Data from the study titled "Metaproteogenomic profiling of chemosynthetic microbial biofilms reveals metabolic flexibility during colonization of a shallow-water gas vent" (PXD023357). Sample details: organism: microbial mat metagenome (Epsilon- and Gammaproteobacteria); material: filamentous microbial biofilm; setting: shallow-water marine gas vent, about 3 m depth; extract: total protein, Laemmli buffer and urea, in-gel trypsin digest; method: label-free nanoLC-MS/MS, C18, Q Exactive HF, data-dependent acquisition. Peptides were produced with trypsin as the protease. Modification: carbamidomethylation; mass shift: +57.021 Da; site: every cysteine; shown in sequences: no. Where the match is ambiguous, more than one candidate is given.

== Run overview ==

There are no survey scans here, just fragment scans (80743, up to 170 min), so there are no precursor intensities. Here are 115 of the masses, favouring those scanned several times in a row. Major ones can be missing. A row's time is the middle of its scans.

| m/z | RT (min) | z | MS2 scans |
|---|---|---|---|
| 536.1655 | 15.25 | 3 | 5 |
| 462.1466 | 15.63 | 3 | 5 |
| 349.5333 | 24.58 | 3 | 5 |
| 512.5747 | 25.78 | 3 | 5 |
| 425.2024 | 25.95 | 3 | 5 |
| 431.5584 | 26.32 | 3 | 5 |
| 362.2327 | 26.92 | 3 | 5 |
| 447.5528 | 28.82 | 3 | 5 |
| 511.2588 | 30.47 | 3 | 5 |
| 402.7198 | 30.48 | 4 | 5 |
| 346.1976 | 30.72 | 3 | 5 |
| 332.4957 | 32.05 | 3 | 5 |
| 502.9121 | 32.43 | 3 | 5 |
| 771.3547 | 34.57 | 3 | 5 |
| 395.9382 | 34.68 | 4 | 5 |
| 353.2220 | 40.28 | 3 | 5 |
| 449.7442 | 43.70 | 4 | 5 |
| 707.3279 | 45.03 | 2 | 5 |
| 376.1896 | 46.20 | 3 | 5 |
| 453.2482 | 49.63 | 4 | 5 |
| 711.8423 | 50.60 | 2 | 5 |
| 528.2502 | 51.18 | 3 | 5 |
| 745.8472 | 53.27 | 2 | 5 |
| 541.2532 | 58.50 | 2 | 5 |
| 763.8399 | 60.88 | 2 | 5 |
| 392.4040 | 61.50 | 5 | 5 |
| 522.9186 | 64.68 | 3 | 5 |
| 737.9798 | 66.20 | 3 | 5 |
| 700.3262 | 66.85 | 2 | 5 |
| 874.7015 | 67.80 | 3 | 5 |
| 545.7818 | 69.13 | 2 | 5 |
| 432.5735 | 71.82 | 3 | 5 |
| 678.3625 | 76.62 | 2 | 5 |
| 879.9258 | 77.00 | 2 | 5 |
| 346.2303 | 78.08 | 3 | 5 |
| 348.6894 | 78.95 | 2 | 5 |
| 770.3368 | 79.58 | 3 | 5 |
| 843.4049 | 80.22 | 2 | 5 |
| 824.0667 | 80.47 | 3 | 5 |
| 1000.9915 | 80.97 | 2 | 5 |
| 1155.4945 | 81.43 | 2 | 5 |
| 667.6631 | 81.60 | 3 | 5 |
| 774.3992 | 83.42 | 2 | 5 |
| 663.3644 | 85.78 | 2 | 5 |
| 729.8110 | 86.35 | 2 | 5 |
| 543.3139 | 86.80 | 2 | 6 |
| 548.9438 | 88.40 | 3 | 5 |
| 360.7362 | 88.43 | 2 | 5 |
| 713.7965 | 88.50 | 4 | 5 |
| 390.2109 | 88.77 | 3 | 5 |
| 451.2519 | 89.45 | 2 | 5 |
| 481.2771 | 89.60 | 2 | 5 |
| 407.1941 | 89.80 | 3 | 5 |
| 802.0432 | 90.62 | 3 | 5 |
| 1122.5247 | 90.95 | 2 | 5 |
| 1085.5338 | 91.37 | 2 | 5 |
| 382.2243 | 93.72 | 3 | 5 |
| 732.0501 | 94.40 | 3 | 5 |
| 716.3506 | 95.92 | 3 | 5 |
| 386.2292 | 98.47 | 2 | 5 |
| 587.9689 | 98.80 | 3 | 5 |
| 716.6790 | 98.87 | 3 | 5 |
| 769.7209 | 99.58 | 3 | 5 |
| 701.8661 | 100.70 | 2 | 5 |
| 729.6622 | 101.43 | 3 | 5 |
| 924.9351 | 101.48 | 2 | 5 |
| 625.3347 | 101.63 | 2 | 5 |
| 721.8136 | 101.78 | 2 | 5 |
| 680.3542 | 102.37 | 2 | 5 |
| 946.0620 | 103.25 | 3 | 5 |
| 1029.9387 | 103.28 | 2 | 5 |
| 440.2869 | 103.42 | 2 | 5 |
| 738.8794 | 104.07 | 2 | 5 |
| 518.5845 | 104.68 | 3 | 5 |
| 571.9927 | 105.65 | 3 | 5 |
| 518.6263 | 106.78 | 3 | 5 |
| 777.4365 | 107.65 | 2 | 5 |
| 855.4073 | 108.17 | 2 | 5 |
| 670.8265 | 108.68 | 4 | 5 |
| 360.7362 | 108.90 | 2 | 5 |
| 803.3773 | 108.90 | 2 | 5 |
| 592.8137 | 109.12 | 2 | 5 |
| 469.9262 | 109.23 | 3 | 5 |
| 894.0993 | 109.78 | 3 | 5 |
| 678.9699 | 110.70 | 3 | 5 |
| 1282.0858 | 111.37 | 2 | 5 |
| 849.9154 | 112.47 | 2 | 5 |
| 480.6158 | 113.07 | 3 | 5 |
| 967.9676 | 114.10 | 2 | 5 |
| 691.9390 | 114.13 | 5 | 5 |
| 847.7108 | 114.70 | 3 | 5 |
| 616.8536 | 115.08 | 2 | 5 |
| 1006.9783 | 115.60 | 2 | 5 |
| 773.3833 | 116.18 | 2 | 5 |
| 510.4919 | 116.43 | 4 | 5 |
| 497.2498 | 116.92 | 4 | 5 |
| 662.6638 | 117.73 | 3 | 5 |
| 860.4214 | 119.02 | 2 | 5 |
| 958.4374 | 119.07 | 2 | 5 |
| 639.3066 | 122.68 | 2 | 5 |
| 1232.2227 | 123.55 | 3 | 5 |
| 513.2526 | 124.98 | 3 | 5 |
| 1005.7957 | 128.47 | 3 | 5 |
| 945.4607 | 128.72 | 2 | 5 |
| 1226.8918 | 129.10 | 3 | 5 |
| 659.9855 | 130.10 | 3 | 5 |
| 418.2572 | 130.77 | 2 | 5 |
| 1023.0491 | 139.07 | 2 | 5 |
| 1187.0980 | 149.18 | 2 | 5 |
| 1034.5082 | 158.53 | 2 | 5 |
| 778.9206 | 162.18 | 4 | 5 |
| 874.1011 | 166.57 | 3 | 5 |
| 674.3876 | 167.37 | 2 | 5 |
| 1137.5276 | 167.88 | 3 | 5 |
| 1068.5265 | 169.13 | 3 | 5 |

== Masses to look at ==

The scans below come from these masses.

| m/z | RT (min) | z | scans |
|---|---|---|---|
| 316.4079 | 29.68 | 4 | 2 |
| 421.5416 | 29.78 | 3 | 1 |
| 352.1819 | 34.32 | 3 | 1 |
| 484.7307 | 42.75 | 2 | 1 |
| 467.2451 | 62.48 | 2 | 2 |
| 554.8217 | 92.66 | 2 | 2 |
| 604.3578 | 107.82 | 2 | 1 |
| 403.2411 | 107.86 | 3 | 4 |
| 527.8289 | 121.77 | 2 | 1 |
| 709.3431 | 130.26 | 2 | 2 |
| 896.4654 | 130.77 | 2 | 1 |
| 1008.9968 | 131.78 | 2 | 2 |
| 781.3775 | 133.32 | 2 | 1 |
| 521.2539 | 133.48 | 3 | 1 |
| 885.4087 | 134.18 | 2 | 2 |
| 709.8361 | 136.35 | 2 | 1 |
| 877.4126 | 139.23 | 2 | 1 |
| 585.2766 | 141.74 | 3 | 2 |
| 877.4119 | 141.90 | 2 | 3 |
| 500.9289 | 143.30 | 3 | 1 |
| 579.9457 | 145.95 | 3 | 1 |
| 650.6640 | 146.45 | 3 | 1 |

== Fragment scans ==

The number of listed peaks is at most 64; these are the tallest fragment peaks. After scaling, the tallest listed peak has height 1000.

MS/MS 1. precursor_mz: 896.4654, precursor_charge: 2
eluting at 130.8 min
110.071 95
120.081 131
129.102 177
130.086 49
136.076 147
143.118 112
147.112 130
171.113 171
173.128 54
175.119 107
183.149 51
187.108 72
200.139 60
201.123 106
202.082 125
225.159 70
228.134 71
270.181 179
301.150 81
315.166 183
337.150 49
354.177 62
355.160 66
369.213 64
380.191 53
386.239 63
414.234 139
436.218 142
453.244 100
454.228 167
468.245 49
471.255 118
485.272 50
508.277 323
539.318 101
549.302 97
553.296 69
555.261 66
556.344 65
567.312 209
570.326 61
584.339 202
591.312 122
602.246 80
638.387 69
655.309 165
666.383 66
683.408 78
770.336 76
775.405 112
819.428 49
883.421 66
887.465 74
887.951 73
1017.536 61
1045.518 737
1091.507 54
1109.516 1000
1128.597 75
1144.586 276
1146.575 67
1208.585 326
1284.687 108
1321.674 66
Proposed sequence: GIVSNIVPEIDM[+15.9949]PYTK
Assignment confidence: 0.99
Could also be: none
Peak labels: 1109.516 [y9]; 1045.518 [y9-64]; 1208.585 [y10]; 508.277 [y4]; 1144.586 [y10-64]; 567.312 [b6-17]; 584.339 [b6]; 315.166 [int(SNI)]; 270.181 [b3]; 129.102 [y1-18]; 171.113 [b2]; 454.228 [b5-17]; 655.309 [y5]; 136.076 [imm. Y]; 414.234 [int(IVSN)]; 147.112 [y1]; 202.082 [int(SN)]; 591.312 [y5-64]; 471.255 [b5]; 143.118 [a2]; 453.244 [b5-18]; 301.150 [int(VSN)]; 602.246 [int(PEIDM[+15.9949])]; 683.408 [b7]; 770.336 [y6]; 887.951 [precursor-17^2+]; 187.108 [int(VS)]; 228.134 [int(NI)]; 666.383 [b7-17]; 1321.674 [y11]; 555.261 [y9^2+]; 883.421 [y7]; 556.344 [a6]; 200.139 [int(NI-28)]; 1091.507 [y9-18]; 130.086 [y1-17]; 819.428 [y7-64]

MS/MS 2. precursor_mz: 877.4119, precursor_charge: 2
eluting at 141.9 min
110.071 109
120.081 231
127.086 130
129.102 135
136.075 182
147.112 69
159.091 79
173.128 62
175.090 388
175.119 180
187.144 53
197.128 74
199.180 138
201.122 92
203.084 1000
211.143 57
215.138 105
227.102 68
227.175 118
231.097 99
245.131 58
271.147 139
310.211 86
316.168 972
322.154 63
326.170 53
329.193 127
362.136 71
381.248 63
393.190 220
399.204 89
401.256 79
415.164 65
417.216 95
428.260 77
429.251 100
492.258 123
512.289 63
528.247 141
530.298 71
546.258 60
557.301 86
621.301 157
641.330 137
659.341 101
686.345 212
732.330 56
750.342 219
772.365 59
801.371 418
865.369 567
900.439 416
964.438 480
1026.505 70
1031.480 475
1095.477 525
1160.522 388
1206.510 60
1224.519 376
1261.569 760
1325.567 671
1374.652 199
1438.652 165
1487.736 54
Proposed sequence: AMLLTEMVDEEVAM[+15.9949]R
Assignment confidence: 0.99
Could also be: none
Peak labels: 203.084 [b2]; 316.168 [b3]; 1261.569 [y11-64]; 1325.567 [y11]; 865.369 [y7]; 1095.477 [y9]; 964.438 [y8]; 1031.480 [y9-64]; 801.371 [y7-64]; 900.439 [y8-64]; 175.090 [a2]; 1160.522 [y10-64]; 1224.519 [y10]; 393.190 [y3]; 750.342 [y6]; 686.345 [y6-64]; 1374.652 [y12-64]; 175.119 [y1]; 1438.652 [y12]; 621.301 [y5]; 199.180 [int(LL-28)]; 641.330 [b6-18]; 329.193 [y3-64]; 492.258 [y4]; 227.175 [int(LL)]; 215.138 [int(LT)]; 659.341 [b6]; 429.251 [b4]; 231.097 [int(TE)]; 557.301 [y5-64]; 401.256 [a4]; 428.260 [y4-64]; 197.128 [int(LT-18)]; 362.136 [int(TEM)]; 530.298 [b5]; 322.154 [y2]; 512.289 [b5-18]; 1206.510 [y10-18]; 772.365 [b7-18]; 245.131 [int(ML)]; 732.330 [y6-18]; 1487.736 [y13-64]; 187.144 [int(LT-28)]

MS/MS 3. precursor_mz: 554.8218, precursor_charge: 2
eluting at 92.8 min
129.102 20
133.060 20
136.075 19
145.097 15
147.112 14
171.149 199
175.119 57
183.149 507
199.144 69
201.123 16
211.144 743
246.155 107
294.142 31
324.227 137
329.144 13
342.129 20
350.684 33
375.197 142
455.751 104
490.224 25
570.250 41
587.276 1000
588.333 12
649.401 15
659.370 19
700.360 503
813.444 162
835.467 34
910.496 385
Proposed sequence: none found

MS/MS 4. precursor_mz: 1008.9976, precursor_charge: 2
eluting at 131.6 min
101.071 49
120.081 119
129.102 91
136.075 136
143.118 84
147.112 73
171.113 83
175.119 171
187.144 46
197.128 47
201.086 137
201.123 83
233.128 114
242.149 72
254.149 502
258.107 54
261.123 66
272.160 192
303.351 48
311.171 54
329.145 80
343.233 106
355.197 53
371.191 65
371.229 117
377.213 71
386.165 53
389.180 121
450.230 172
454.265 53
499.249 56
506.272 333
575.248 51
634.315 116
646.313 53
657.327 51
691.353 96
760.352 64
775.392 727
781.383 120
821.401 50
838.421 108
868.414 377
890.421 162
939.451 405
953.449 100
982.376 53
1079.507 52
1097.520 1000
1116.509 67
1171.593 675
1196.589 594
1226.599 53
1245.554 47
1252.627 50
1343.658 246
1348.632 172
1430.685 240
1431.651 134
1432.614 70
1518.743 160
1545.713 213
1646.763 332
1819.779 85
Proposed sequence: ASLVTDSFVSAASFQETTR
Assignment confidence: 0.99
Could also be: none
Peak labels: 1097.520 [y10]; 1196.589 [y11]; 254.149 [b3-18]; 939.451 [y8]; 868.414 [y7]; 1646.763 [y15]; 1343.658 [y12]; 1430.685 [y13]; 1545.713 [y14]; 272.160 [b3]; 175.119 [y1]; 781.383 [y6]; 120.081 [imm. F]; 371.229 [b4]; 634.315 [y5]; 343.233 [a4]; 201.123 [int(SL)]; 377.213 [y3]; 258.107 [int(QE)]; 454.265 [b5-18]; 1079.507 [y10-18]; 821.401 [b8]; 101.071 [imm. Q]

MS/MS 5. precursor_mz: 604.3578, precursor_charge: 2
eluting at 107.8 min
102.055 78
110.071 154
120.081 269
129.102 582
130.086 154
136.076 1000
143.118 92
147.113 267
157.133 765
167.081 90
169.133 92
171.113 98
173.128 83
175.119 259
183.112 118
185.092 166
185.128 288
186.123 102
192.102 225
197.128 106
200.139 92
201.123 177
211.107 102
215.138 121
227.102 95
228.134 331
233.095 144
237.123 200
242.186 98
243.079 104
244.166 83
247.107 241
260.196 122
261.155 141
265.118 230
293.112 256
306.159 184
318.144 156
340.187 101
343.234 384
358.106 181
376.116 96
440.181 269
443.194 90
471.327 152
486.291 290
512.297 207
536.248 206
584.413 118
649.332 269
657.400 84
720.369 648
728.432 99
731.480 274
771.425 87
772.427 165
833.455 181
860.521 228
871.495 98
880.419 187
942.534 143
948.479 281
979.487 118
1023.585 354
Proposed sequence: AIYEFLKPVK
Assignment confidence: 0.99
Could also be: none
Peak labels: 136.076 [imm. Y]; 157.133 [a2]; 129.102 [y1-18]; 343.234 [y3]; 1023.585 [y8]; 185.128 [b2]; 731.480 [y6]; 120.081 [imm. F]; 440.181 [int(YEF)]; 147.113 [y1]; 860.521 [y7]; 512.297 [y8^2+]; 130.086 [y1-17]; 471.327 [y4]; 584.413 [y5]; 102.055 [imm. E]

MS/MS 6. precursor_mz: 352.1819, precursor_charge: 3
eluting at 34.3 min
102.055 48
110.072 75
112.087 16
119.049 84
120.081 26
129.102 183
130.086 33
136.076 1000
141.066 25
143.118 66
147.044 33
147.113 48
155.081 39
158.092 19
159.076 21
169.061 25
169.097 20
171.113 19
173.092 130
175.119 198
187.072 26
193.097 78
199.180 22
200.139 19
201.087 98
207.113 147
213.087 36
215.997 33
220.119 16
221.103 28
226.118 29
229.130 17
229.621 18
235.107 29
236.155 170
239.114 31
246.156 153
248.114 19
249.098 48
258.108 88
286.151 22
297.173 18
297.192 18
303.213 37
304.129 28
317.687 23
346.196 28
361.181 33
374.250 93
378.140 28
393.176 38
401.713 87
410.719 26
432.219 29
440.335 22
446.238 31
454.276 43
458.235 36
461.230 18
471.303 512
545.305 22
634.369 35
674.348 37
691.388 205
Proposed sequence: YAEGYPAKR
Assignment confidence: 0.99
Could also be: none
Peak labels: 136.076 [imm. Y]; 471.303 [y4]; 691.388 [y6]; 175.119 [y1]; 236.155 [y4^2+]; 207.113 [a2]; 173.092 [int(AE-28)]; 201.087 [int(AE)]; 374.250 [y3]; 258.108 [int(AEG)]; 401.713 [y7-18^2+]; 102.055 [imm. E]; 454.276 [y4-17]; 303.213 [y2]; 634.369 [y5]; 446.238 [y8^2+]; 235.107 [b2]; 346.196 [y6^2+]; 410.719 [y7^2+]; 187.072 [int(EG)]; 169.061 [int(EG-18)]; 317.687 [y5^2+]; 159.076 [int(EG-28)]; 169.097 [int(PA)]; 200.139 [int(AK)]; 158.092 [y1-17]; 297.192 [int(PAK)]; 112.087 [imm. R-17]

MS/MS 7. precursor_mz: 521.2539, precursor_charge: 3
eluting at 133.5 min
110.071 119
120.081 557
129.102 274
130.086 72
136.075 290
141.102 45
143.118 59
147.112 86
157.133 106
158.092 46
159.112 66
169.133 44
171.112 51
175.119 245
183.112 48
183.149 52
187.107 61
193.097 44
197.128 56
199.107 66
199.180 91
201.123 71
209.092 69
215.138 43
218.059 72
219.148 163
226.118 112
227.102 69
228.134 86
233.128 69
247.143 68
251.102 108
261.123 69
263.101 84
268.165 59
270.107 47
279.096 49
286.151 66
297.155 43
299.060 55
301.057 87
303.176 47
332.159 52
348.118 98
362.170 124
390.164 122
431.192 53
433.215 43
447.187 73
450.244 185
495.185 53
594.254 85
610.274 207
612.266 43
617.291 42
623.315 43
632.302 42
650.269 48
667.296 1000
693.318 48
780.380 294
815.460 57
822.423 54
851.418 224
Proposed sequence: VFDYSVALGCFQR
Assignment confidence: 0.99
Could also be: none
Peak labels: 667.296 [y5]; 120.081 [imm. F]; 780.380 [y6]; 136.075 [imm. Y]; 175.119 [y1]; 851.418 [y7]; 610.274 [y4]; 450.244 [y3]; 219.148 [a2]; 362.170 [b3]; 251.102 [int(YS)]; 594.254 [b5-18]; 263.101 [int(FD)]; 218.059 [int(GC)]; 247.143 [b2]; 159.112 [int(SV-28)]; 286.151 [y2-17]; 187.107 [int(SV)]; 143.118 [int(VA-28)]; 171.112 [int(VA)]; 279.096 [int(DY)]; 693.318 [b6-18]; 650.269 [y5-17]; 303.176 [y2]; 158.092 [y1-17]; 612.266 [b5]; 433.215 [y3-17]

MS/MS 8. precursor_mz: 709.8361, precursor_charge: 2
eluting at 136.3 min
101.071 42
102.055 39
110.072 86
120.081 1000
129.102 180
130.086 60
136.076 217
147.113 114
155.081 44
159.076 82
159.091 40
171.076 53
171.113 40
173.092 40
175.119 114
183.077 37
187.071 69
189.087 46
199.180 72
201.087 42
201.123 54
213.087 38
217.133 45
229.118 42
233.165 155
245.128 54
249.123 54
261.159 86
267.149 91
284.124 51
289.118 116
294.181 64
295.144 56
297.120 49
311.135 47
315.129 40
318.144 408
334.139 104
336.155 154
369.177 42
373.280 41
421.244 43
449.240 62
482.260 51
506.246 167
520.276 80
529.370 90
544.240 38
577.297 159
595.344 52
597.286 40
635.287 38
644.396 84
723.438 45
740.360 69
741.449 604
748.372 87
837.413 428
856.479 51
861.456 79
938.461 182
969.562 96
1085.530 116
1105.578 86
Proposed sequence: N[+0.9840]AFFTPYGPEFK
Assignment confidence: 0.98
Could also be: none
Peak labels: 120.081 [imm. F]; 837.413 [y7]; 318.144 [int(PYG)]; 136.076 [imm. Y]; 938.461 [y8]; 129.102 [y1-18]; 577.297 [y5]; 1085.530 [y9]; 147.113 [y1]; 334.139 [b3]; 159.076 [a2]; 520.276 [y4]; 187.071 [b2]; 740.360 [y6]; 294.181 [y2]; 130.086 [y1-17]; 284.124 [int(GPE)]; 102.055 [imm. E]; 544.240 [int(PYGPE)]

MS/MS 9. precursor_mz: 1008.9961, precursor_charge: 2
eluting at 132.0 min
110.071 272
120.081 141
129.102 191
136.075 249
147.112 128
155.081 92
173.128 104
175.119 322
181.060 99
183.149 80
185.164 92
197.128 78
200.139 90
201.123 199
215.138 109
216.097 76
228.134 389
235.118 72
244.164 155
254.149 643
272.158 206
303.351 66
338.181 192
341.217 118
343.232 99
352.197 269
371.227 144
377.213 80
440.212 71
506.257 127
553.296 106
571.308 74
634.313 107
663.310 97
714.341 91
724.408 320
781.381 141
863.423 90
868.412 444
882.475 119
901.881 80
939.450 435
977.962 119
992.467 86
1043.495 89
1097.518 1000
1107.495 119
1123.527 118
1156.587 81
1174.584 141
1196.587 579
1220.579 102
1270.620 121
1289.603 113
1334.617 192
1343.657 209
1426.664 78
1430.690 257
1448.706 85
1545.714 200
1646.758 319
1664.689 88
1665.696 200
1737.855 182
Same precursor as scan 4 and at about the same time. Recurring here: that scan's y7, y8, y10, y11, y12, y13, y14 and y15.
Proposed sequence: ASLVTDSFVSAASFQETTR
Assignment confidence: 0.99
Could also be: none
Peak labels: 1097.518 [y10]; 254.149 [b3-18]; 1196.587 [y11]; 868.412 [y7]; 939.450 [y8]; 175.119 [y1]; 1646.758 [y15]; 1430.690 [y13]; 1343.657 [y12]; 272.158 [b3]; 1545.714 [y14]; 201.123 [int(SL)]; 244.164 [a3]; 371.227 [b4]; 120.081 [imm. F]; 781.381 [y6]; 506.257 [y4]; 634.313 [y5]; 173.128 [int(SL-28)]; 343.232 [a4]; 992.467 [y9-18]; 377.213 [y3]

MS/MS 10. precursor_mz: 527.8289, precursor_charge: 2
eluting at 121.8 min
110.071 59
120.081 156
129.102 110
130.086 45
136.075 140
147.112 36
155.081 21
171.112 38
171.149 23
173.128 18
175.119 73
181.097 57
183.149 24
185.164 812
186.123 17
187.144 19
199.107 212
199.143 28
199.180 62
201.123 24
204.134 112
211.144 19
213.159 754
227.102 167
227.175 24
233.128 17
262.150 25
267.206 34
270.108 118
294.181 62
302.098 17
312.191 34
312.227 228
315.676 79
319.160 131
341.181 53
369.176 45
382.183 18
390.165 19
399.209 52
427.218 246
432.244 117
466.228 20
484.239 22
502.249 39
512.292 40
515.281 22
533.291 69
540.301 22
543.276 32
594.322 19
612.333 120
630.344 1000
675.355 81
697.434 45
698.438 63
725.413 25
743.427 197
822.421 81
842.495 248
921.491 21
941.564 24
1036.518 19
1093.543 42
Proposed sequence: LVVIPTLDGK
Assignment confidence: 0.99
Could also be: none
Peak labels: 630.344 [y6]; 185.164 [a2]; 213.159 [b2]; 842.495 [y8]; 427.218 [int(PTLD)]; 312.227 [b3]; 199.107 [int(PT)]; 743.427 [y7]; 319.160 [y3]; 612.333 [y6-18]; 432.244 [y4]; 204.134 [y2]; 129.102 [y1-18]; 315.676 [y6^2+]; 533.291 [y5]; 294.181 [int(IPT-18)]; 181.097 [int(PT-18)]; 130.086 [y1-17]; 171.112 [int(PT-28)]; 147.112 [y1]; 312.191 [int(IPT)]; 199.143 [int(VV)]; 725.413 [y7-18]; 941.564 [y9]; 183.149 [int(IP-28)]; 171.149 [int(VV-28)]; 484.239 [int(PTLDG)]; 515.281 [y5-18]; 211.144 [int(IP)]; 186.123 [y2-18]

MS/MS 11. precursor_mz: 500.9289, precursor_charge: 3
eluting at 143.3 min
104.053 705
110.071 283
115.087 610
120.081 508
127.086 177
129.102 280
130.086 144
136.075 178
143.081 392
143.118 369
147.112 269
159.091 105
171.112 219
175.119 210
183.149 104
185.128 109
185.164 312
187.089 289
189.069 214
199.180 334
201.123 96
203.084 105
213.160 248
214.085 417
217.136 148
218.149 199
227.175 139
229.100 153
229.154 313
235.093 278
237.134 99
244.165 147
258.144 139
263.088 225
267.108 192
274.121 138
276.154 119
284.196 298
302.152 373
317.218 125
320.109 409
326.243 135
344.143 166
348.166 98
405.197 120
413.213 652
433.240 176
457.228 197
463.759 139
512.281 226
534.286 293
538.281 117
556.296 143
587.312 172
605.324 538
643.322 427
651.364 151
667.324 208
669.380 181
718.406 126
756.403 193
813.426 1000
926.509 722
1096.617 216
Proposed sequence: AAMMGLLGLMIHDK
Assignment confidence: 0.99
Could also be: none
Peak labels: 813.426 [y7]; 926.509 [y8]; 104.053 [imm. M]; 115.087 [a2]; 605.324 [y11-18^2+]; 643.322 [y5]; 320.109 [int(MMG)]; 143.081 [b2]; 302.152 [int(MGL)]; 284.196 [int(GLL)]; 110.071 [imm. H]; 129.102 [y1-18]; 147.112 [y1]; 512.281 [y4]; 1096.617 [y10]; 756.403 [y6]; 130.086 [y1-17]; 463.759 [y8^2+]; 274.121 [b3]

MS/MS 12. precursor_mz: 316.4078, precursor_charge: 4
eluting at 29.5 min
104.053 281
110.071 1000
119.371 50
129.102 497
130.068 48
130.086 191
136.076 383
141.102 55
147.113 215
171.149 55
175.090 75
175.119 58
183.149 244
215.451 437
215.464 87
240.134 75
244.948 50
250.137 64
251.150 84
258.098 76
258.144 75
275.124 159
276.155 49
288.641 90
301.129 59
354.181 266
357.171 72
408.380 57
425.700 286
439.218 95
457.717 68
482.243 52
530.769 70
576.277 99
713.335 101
Proposed sequence: MAPLHHHYEK
Assignment confidence: 0.99
Could also be: none
Peak labels: 110.071 [imm. H]; 129.102 [y1-18]; 136.076 [imm. Y]; 425.700 [y6^2+]; 104.053 [imm. M]; 354.181 [y8^3+]; 147.113 [y1]; 130.086 [y1-17]; 275.124 [int(HH)]; 713.335 [y5]; 576.277 [y4]; 439.218 [y3]; 288.641 [y4^2+]; 251.150 [int(LH)]; 175.090 [a2]; 258.144 [y2-18]; 357.171 [y5^2+]; 530.769 [y8^2+]; 301.129 [int(HY)]; 482.243 [y7^2+]; 276.155 [y2]; 130.068 [y2-17^2+]

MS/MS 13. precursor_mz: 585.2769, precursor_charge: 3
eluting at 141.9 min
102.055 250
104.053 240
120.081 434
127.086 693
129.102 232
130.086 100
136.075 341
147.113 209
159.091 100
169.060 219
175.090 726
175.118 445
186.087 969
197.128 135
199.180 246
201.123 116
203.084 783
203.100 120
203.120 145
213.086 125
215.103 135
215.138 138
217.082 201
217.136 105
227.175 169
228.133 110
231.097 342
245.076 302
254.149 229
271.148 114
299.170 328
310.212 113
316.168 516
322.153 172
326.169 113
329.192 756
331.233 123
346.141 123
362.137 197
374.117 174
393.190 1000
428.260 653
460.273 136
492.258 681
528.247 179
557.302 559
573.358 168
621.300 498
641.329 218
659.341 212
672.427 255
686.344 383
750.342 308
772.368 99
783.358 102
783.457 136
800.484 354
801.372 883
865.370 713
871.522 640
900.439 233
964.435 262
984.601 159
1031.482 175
The same neutral mass as scan 2, in a different charge state and at about the same time. The peaks in common include scan 2's y1, y2, y3, y4, y5, y6, y7 and y8.
Proposed sequence: AMLLTEMVDEEVAM[+15.9949]R
Assignment confidence: 0.99
Could also be: none
Peak labels: 393.190 [y3]; 801.372 [y7-64]; 203.084 [b2]; 329.192 [y3-64]; 175.090 [a2]; 865.370 [y7]; 492.258 [y4]; 428.260 [y4-64]; 557.302 [y5-64]; 316.168 [b3]; 621.300 [y5]; 175.118 [y1]; 686.344 [y6-64]; 750.342 [y6]; 964.435 [y8]; 102.055 [imm. E]; 104.053 [imm. M]; 900.439 [y8-64]; 641.329 [b6-18]; 659.341 [b6]; 362.137 [int(TEM)]; 1031.482 [y9-64]; 374.117 [int(DEE)]; 322.153 [y2]; 346.141 [int(MVD)]; 772.368 [b7-18]

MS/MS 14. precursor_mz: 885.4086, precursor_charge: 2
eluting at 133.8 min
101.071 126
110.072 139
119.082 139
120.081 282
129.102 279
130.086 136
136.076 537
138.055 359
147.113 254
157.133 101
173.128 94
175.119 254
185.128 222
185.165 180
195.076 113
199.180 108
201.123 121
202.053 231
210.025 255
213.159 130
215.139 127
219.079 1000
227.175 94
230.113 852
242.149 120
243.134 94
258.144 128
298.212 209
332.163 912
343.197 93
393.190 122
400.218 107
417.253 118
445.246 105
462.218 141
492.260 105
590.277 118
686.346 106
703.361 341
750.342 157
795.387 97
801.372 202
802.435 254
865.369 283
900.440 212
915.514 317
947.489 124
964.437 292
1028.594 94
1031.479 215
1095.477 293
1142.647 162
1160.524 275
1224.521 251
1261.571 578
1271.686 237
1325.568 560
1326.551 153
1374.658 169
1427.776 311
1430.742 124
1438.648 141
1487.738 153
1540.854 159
Relative to scan 2, the neutral mass is about 15.99 Da heavier. The peaks in common include scan 2's y4, y6, y7, y8, y9, y10, y11 and y12. Shifted by that mass: scan 2's b2 to 219.079, b3 to 332.163, b4 to 445.246.
Proposed sequence: AM[+15.9949]LLTEMVDEEVAM[+15.9949]R
Assignment confidence: 0.99
Could also be: none
Peak labels: 219.079 [b2]; 332.163 [b3]; 1261.571 [y11-64]; 1325.568 [y11]; 1095.477 [y9]; 964.437 [y8]; 865.369 [y7]; 1160.524 [y10-64]; 175.119 [y1]; 1224.521 [y10]; 1031.479 [y9-64]; 900.440 [y8-64]; 801.372 [y7-64]; 1374.658 [y12-64]; 750.342 [y6]; 1487.738 [y13-64]; 1438.648 [y12]; 393.190 [y3]; 417.253 [a4]; 686.346 [y6-64]; 492.260 [y4]; 445.246 [b4]

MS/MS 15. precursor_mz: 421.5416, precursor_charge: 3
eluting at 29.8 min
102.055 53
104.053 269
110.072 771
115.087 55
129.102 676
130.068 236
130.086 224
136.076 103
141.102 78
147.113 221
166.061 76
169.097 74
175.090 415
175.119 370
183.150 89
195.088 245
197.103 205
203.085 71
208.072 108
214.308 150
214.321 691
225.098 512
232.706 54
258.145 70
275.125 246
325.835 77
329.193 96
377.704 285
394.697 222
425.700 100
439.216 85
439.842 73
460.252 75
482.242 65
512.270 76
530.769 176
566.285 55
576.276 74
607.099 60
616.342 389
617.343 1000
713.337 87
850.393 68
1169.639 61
The same neutral mass as scan 12, in a different charge state and at about the same time. The peaks in common include scan 12's y1, y3, y4, y5, y6^2+, y7^2+ and y8^2+.
Proposed sequence: MAPLHHHYEK
Assignment confidence: 0.99
Could also be: none
Peak labels: 110.072 [imm. H]; 129.102 [y1-18]; 175.090 [a2]; 104.053 [imm. M]; 130.068 [y2-17^2+]; 130.086 [y1-17]; 147.113 [y1]; 530.769 [y8^2+]; 136.076 [imm. Y]; 425.700 [y6^2+]; 713.337 [y5]; 439.216 [y3]; 576.276 [y4]; 203.085 [b2]; 258.145 [y2-18]; 850.393 [y6]; 482.242 [y7^2+]; 566.285 [y9^2+]; 102.055 [imm. E]

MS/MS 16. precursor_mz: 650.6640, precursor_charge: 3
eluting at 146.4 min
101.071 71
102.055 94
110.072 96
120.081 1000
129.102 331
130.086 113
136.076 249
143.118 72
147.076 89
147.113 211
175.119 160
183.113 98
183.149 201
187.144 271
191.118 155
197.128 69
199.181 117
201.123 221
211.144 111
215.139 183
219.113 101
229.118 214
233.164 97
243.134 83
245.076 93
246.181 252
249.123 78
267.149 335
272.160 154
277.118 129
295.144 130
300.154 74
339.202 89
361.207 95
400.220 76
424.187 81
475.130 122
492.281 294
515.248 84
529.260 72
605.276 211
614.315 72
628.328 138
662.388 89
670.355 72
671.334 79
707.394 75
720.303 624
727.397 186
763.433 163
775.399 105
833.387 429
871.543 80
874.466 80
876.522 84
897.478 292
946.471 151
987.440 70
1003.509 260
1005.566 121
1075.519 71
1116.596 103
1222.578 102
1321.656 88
Proposed sequence: IDGDKVVFELLDEDDVK via the M+1 peak
Assignment confidence: 0.99
Could also be: none
Peak labels: 120.081 [imm. F]; 720.303 [y6]; 833.387 [y7]; 129.102 [y1-18]; 1003.509 [b9]; 246.181 [y2]; 201.123 [a2]; 229.118 [b2]; 147.113 [y1]; 605.276 [y5]; 727.397 [b7]; 215.139 [int(EL-28)]; 946.471 [y8]; 628.328 [b6]; 277.118 [int(FE)]; 475.130 [int(DEDD)]; 130.086 [y1-17]; 1116.596 [b10]; 1222.578 [y10]; 361.207 [y3]; 102.055 [imm. E]; 245.076 [int(DE)]; 1321.656 [y11]; 243.134 [int(EL)]; 874.466 [b8]; 249.123 [int(FE-28)]; 400.220 [int(GDKV)]; 529.260 [b5]; 1075.519 [y9]

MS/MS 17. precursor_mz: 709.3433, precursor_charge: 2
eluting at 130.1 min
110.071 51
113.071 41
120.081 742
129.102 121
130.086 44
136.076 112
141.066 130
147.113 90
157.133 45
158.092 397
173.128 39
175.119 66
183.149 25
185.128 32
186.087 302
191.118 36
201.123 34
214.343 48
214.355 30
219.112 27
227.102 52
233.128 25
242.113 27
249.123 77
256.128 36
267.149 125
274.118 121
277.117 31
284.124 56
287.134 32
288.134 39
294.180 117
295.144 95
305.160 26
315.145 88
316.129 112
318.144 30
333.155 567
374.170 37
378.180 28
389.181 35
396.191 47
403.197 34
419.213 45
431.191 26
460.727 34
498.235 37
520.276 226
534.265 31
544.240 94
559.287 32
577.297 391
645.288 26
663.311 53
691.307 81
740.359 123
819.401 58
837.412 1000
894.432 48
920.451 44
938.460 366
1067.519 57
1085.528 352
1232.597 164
Compared with scan 8, this peptide measures about 0.99 Da lighter. Recurring here: that scan's y1, y2, y4, y5, y6, y7, y8 and y9. Shifted by that mass: that scan's b2 to 186.087, b3 to 333.155.
Proposed sequence: NAFFTPYGPEFK
Assignment confidence: 0.99
Could also be: none
Peak labels: 837.412 [y7]; 120.081 [imm. F]; 333.155 [b3]; 158.092 [a2]; 577.297 [y5]; 938.460 [y8]; 1085.528 [y9]; 186.087 [b2]; 520.276 [y4]; 1232.597 [y10]; 267.149 [int(FF-28)]; 740.359 [y6]; 129.102 [y1-18]; 294.180 [y2]; 316.129 [b3-17]; 136.076 [imm. Y]; 295.144 [int(FF)]; 544.240 [int(PYGPE)]; 147.113 [y1]; 315.145 [b3-18]; 691.307 [int(PYGPEF)]; 249.123 [int(FT)]; 819.401 [y7-18]; 1067.519 [y9-18]; 284.124 [int(GPE)]; 227.102 [int(PE)]; 396.191 [int(FFT)]; 419.213 [y7^2+]; 130.086 [y1-17]; 920.451 [y8-18]; 374.170 [int(PEF)]; 191.118 [int(AF-28)]; 460.727 [y8-18^2+]; 559.287 [y5-18]; 277.117 [int(EF)]; 534.265 [y9-18^2+]; 318.144 [int(PYG)]; 378.180 [int(FFT-18)]; 219.112 [int(AF)]; 431.191 [int(GPEF)]; 305.160 [a3]

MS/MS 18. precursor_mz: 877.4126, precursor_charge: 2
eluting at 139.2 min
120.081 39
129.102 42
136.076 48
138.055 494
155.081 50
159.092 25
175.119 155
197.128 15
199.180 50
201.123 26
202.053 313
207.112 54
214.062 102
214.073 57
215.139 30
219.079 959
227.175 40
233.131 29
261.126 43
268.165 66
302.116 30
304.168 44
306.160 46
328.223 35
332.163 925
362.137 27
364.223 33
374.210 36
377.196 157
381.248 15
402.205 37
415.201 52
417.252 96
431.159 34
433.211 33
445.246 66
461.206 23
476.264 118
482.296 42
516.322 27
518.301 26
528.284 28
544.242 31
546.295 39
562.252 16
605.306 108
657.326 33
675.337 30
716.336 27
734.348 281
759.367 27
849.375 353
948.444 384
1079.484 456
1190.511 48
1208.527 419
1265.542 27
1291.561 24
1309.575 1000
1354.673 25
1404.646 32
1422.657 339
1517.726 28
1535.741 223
Against scan 14, this peptide measures about 15.99 Da lighter. Recurring here: that scan's b2, b3, b4 and y1. Moved by the same mass: that scan's y3 to 377.196, y4 to 476.264, y6 to 734.348, y7 to 849.375, y8 to 948.444.
Proposed sequence: AM[+15.9949]LLTEMVDEEVAMR
Assignment confidence: 0.99
Could also be: none
Peak labels: 1309.575 [y11]; 219.079 [b2]; 332.163 [b3]; 1079.484 [y9]; 1208.527 [y10]; 948.444 [y8]; 849.375 [y7]; 1422.657 [y12]; 734.348 [y6]; 1535.741 [y13]; 377.196 [y3]; 175.119 [y1]; 476.264 [y4]; 605.306 [y5]; 417.252 [a4]; 268.165 [b3-64]; 445.246 [b4]; 155.081 [b2-64]; 199.180 [int(LL-28)]; 1190.511 [y10-18]; 306.160 [y2]; 304.168 [a3]; 261.126 [int(M[+15.9949]L)]; 482.296 [b5-64]; 227.175 [int(LL)]; 546.295 [b5]; 374.210 [int(M[+15.9949]LL)]; 328.223 [int(LLT)]; 657.326 [b6-18]; 1404.646 [y12-18]; 675.337 [b6]; 215.139 [int(LT)]; 233.131 [int(M[+15.9949]L-28)]; 528.284 [b5-18]; 1517.726 [y13-18]; 362.137 [int(TEM)]; 759.367 [y13-18^2+]; 716.336 [y6-18]; 518.301 [a5]; 1291.561 [y11-18]; 461.206 [int(TEMV)]; 197.128 [int(LT-18)]; 381.248 [b4-64]

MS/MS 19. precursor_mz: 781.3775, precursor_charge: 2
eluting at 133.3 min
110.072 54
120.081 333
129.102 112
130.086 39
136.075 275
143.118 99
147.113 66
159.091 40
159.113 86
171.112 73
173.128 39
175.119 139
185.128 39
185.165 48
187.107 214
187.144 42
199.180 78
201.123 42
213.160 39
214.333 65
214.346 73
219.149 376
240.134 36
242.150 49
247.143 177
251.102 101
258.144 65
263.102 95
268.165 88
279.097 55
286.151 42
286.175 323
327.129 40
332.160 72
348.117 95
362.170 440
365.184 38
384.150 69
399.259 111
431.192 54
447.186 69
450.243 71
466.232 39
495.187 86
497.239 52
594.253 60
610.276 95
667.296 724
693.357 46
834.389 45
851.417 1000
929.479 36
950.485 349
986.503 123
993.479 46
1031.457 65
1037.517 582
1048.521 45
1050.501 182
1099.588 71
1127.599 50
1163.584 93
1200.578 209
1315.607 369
The same neutral mass as scan 7, at another charge and at about the same time. The peaks in common include scan 7's b2, b3, y1, y3, y4, y5 and y7.
Proposed sequence: VFDYSVALGCFQR
Assignment confidence: 0.99
Could also be: none
Peak labels: 851.417 [y7]; 667.296 [y5]; 1037.517 [y9]; 362.170 [b3]; 219.149 [a2]; 1315.607 [y11]; 950.485 [y8]; 120.081 [imm. F]; 136.075 [imm. Y]; 1200.578 [y10]; 247.143 [b2]; 175.119 [y1]; 251.102 [int(YS)]; 143.118 [int(VA-28)]; 610.276 [y4]; 263.102 [int(FD)]; 171.112 [int(VA)]; 450.243 [y3]; 258.144 [int(SVA)]; 594.253 [b5-18]; 279.097 [int(DY)]; 242.150 [int(ALG)]; 834.389 [y7-17]; 286.151 [y2-17]; 185.128 [int(AL)]; 240.134 [int(SVA-18)]
Probably mixed in: SVVIIGGGWGGLTM[+15.9949]AK, 2+, precursor 781.42. Ions: 147.113 [y1]; 187.107 [b2]; 286.175 [b3]; 365.184 [y3]; 399.259 [b4]; 466.232 [y4]; 693.357 [y7]; 993.479 [y10]; 1050.501 [y11]; 1163.584 [y12]

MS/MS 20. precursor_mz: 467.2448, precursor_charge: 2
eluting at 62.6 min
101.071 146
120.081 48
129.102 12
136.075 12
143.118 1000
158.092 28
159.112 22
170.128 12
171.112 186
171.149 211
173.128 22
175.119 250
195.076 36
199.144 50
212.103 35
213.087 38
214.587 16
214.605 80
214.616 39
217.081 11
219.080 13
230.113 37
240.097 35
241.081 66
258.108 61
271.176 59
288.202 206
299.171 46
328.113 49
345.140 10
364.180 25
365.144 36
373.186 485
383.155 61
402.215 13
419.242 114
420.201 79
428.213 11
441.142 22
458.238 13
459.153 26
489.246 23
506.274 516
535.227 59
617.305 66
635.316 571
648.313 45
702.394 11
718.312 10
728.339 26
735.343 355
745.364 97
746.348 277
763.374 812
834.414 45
Proposed sequence: GIQESMLR
Assignment confidence: 0.99
Could also be: none
Peak labels: 143.118 [a2]; 763.374 [y6]; 635.316 [y5]; 506.274 [y4]; 373.186 [y6-18^2+]; 746.348 [y6-17]; 175.119 [y1]; 288.202 [y2]; 171.112 [b2]; 101.071 [imm. Q]; 419.242 [y3]; 745.364 [y6-18]; 617.305 [y5-18]; 258.108 [int(QE)]; 271.176 [a3]; 299.171 [b3]; 230.113 [int(QE-28)]; 240.097 [int(QE-18)]; 158.092 [y1-17]; 489.246 [y4-17]; 458.238 [precursor-18^2+]; 402.215 [y3-17]; 219.080 [int(SM)]; 428.213 [b4]; 217.081 [int(ES)]; 345.140 [int(QES)]

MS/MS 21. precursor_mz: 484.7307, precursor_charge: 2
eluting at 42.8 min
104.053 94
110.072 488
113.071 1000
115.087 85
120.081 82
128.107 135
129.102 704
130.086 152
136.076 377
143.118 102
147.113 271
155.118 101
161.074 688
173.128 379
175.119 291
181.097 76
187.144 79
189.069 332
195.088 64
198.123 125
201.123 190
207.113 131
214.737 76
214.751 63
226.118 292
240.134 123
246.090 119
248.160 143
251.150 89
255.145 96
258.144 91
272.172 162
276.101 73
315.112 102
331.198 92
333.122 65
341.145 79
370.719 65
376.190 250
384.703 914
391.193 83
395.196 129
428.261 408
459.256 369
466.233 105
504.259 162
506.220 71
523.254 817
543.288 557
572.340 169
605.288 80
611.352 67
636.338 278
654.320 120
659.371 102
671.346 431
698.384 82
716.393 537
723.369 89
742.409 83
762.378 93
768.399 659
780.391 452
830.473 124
Proposed sequence: GMGSIGAM[+15.9949]TK
Assignment confidence: 0.99
Could also be: none
Peak labels: 523.254 [y5]; 129.102 [y1-18]; 161.074 [a2]; 716.393 [y8-64]; 780.391 [y8]; 459.256 [y5-64]; 189.069 [b2]; 636.338 [y6]; 147.113 [y1]; 572.340 [y6-64]; 130.086 [y1-17]; 248.160 [y2]; 395.196 [y3]; 240.134 [int(GSI-18)]; 246.090 [b3]; 466.233 [y4]; 659.371 [y7-64]; 315.112 [b4-18]; 104.053 [imm. M]; 762.378 [y8-18]; 331.198 [y3-64]; 258.144 [int(GSI)]; 723.369 [y7]; 276.101 [int(MGS)]; 333.122 [b4]

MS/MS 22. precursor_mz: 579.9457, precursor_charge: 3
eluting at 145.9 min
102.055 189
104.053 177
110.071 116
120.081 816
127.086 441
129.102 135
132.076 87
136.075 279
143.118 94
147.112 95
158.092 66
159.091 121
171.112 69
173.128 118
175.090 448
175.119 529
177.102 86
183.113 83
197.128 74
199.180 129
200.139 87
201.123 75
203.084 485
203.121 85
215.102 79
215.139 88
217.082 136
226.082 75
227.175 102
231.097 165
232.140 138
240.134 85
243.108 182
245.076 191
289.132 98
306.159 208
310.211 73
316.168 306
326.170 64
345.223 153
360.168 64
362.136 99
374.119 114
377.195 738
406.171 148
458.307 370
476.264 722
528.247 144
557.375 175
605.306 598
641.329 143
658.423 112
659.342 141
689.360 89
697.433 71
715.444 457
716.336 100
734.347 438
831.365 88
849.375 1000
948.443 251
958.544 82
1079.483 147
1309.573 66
Relative to scan 13, this peptide measures about 15.99 Da lighter. Shared peaks include scan 13's b2, b3, b6 and y1. Shifted by that mass: that scan's y2 to 306.159, y3 to 377.195, y4 to 476.264, y5 to 605.306, y6 to 734.347.
Proposed sequence: AMLLTEMVDEEVAMR
Assignment confidence: 0.99
Could also be: none
Peak labels: 849.375 [y7]; 377.195 [y3]; 476.264 [y4]; 605.306 [y5]; 175.119 [y1]; 203.084 [b2]; 175.090 [a2]; 734.347 [y6]; 316.168 [b3]; 948.443 [y8]; 306.159 [y2]; 245.076 [int(DE)]; 102.055 [imm. E]; 104.053 [imm. M]; 231.097 [int(TE)]; 1079.483 [y9]; 641.329 [b6-18]; 659.342 [b6]; 217.082 [int(DE-28)]; 199.180 [int(LL-28)]; 374.119 [int(DEE)]; 227.175 [int(LL)]; 716.336 [y6-18]; 362.136 [int(TEM)]; 289.132 [y2-17]; 143.118 [int(VA-28)]; 831.365 [y7-18]; 215.139 [int(LT)]; 215.102 [int(VD)]; 197.128 [int(LT-18)]; 171.112 [int(VA)]; 158.092 [y1-17]; 1309.573 [y11]; 360.168 [y3-17]

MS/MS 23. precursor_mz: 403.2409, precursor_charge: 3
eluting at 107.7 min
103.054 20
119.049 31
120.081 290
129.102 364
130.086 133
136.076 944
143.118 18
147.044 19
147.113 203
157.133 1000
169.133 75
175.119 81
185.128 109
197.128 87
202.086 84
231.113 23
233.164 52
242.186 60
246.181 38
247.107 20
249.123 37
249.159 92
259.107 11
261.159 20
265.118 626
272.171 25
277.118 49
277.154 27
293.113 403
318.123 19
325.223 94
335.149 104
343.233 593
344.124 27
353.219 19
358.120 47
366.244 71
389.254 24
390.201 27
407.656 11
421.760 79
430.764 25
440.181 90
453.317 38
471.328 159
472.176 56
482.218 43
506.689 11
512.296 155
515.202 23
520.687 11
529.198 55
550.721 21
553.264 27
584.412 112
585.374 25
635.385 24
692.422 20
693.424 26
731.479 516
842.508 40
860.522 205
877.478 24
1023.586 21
Same neutral mass as scan 5, in a different charge state and at about the same time. The peaks in common include that scan's y1, y3, y4, y5, y6, y7, y8 and y8^2+.
Proposed sequence: AIYEFLKPVK
Assignment confidence: 0.99
Could also be: none
Peak labels: 157.133 [a2]; 136.076 [imm. Y]; 265.118 [int(YE-28)]; 343.233 [y3]; 731.479 [y6]; 293.113 [int(YE)]; 129.102 [y1-18]; 120.081 [imm. F]; 860.522 [y7]; 147.113 [y1]; 471.328 [y4]; 512.296 [y8^2+]; 130.086 [y1-17]; 584.412 [y5]; 185.128 [b2]; 325.223 [y3-18]; 249.159 [int(IY-28)]; 440.181 [int(YEF)]; 197.128 [int(PV)]; 421.760 [y7-18^2+]; 169.133 [int(PV-28)]; 366.244 [y6^2+]; 242.186 [int(LK)]; 233.164 [int(FL-28)]; 277.118 [int(EF)]; 842.508 [y7-18]; 246.181 [y2]; 453.317 [y4-18]; 249.123 [int(EF-28)]; 553.264 [int(IYEF)]; 277.154 [int(IY)]; 390.201 [int(EFL)]; 430.764 [y7^2+]; 389.254 [int(FLK)]; 1023.586 [y8]; 261.159 [int(FL)]; 259.107 [int(EF-18)]

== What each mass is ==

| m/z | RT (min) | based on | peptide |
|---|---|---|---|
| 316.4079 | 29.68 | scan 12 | MAPLHHHYEK |
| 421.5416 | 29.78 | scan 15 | MAPLHHHYEK |
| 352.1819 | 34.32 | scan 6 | YAEGYPAKR |
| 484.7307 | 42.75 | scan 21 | GMGSIGAM[+15.9949]TK |
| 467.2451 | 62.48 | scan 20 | GIQESMLR |
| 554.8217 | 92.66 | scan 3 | unlabelled |
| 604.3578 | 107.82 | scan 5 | AIYEFLKPVK |
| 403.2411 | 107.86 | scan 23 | AIYEFLKPVK |
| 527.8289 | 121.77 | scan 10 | LVVIPTLDGK |
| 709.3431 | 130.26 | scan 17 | NAFFTPYGPEFK |
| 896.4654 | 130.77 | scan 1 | GIVSNIVPEIDM[+15.9949]PYTK |
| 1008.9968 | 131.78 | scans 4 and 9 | ASLVTDSFVSAASFQETTR |
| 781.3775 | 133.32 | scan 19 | VFDYSVALGCFQR |
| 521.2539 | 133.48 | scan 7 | VFDYSVALGCFQR |
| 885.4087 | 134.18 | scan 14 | AM[+15.9949]LLTEMVDEEVAM[+15.9949]R |
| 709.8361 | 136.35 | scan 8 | N[+0.9840]AFFTPYGPEFK |
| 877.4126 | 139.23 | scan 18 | AM[+15.9949]LLTEMVDEEVAMR |
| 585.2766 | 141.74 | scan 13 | AMLLTEMVDEEVAM[+15.9949]R |
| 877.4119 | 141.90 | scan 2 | AMLLTEMVDEEVAM[+15.9949]R |
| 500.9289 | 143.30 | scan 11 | AAMMGLLGLMIHDK |
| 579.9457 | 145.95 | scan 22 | AMLLTEMVDEEVAMR |
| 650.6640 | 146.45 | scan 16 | IDGDKVVFELLDEDDVK via the M+1 peak |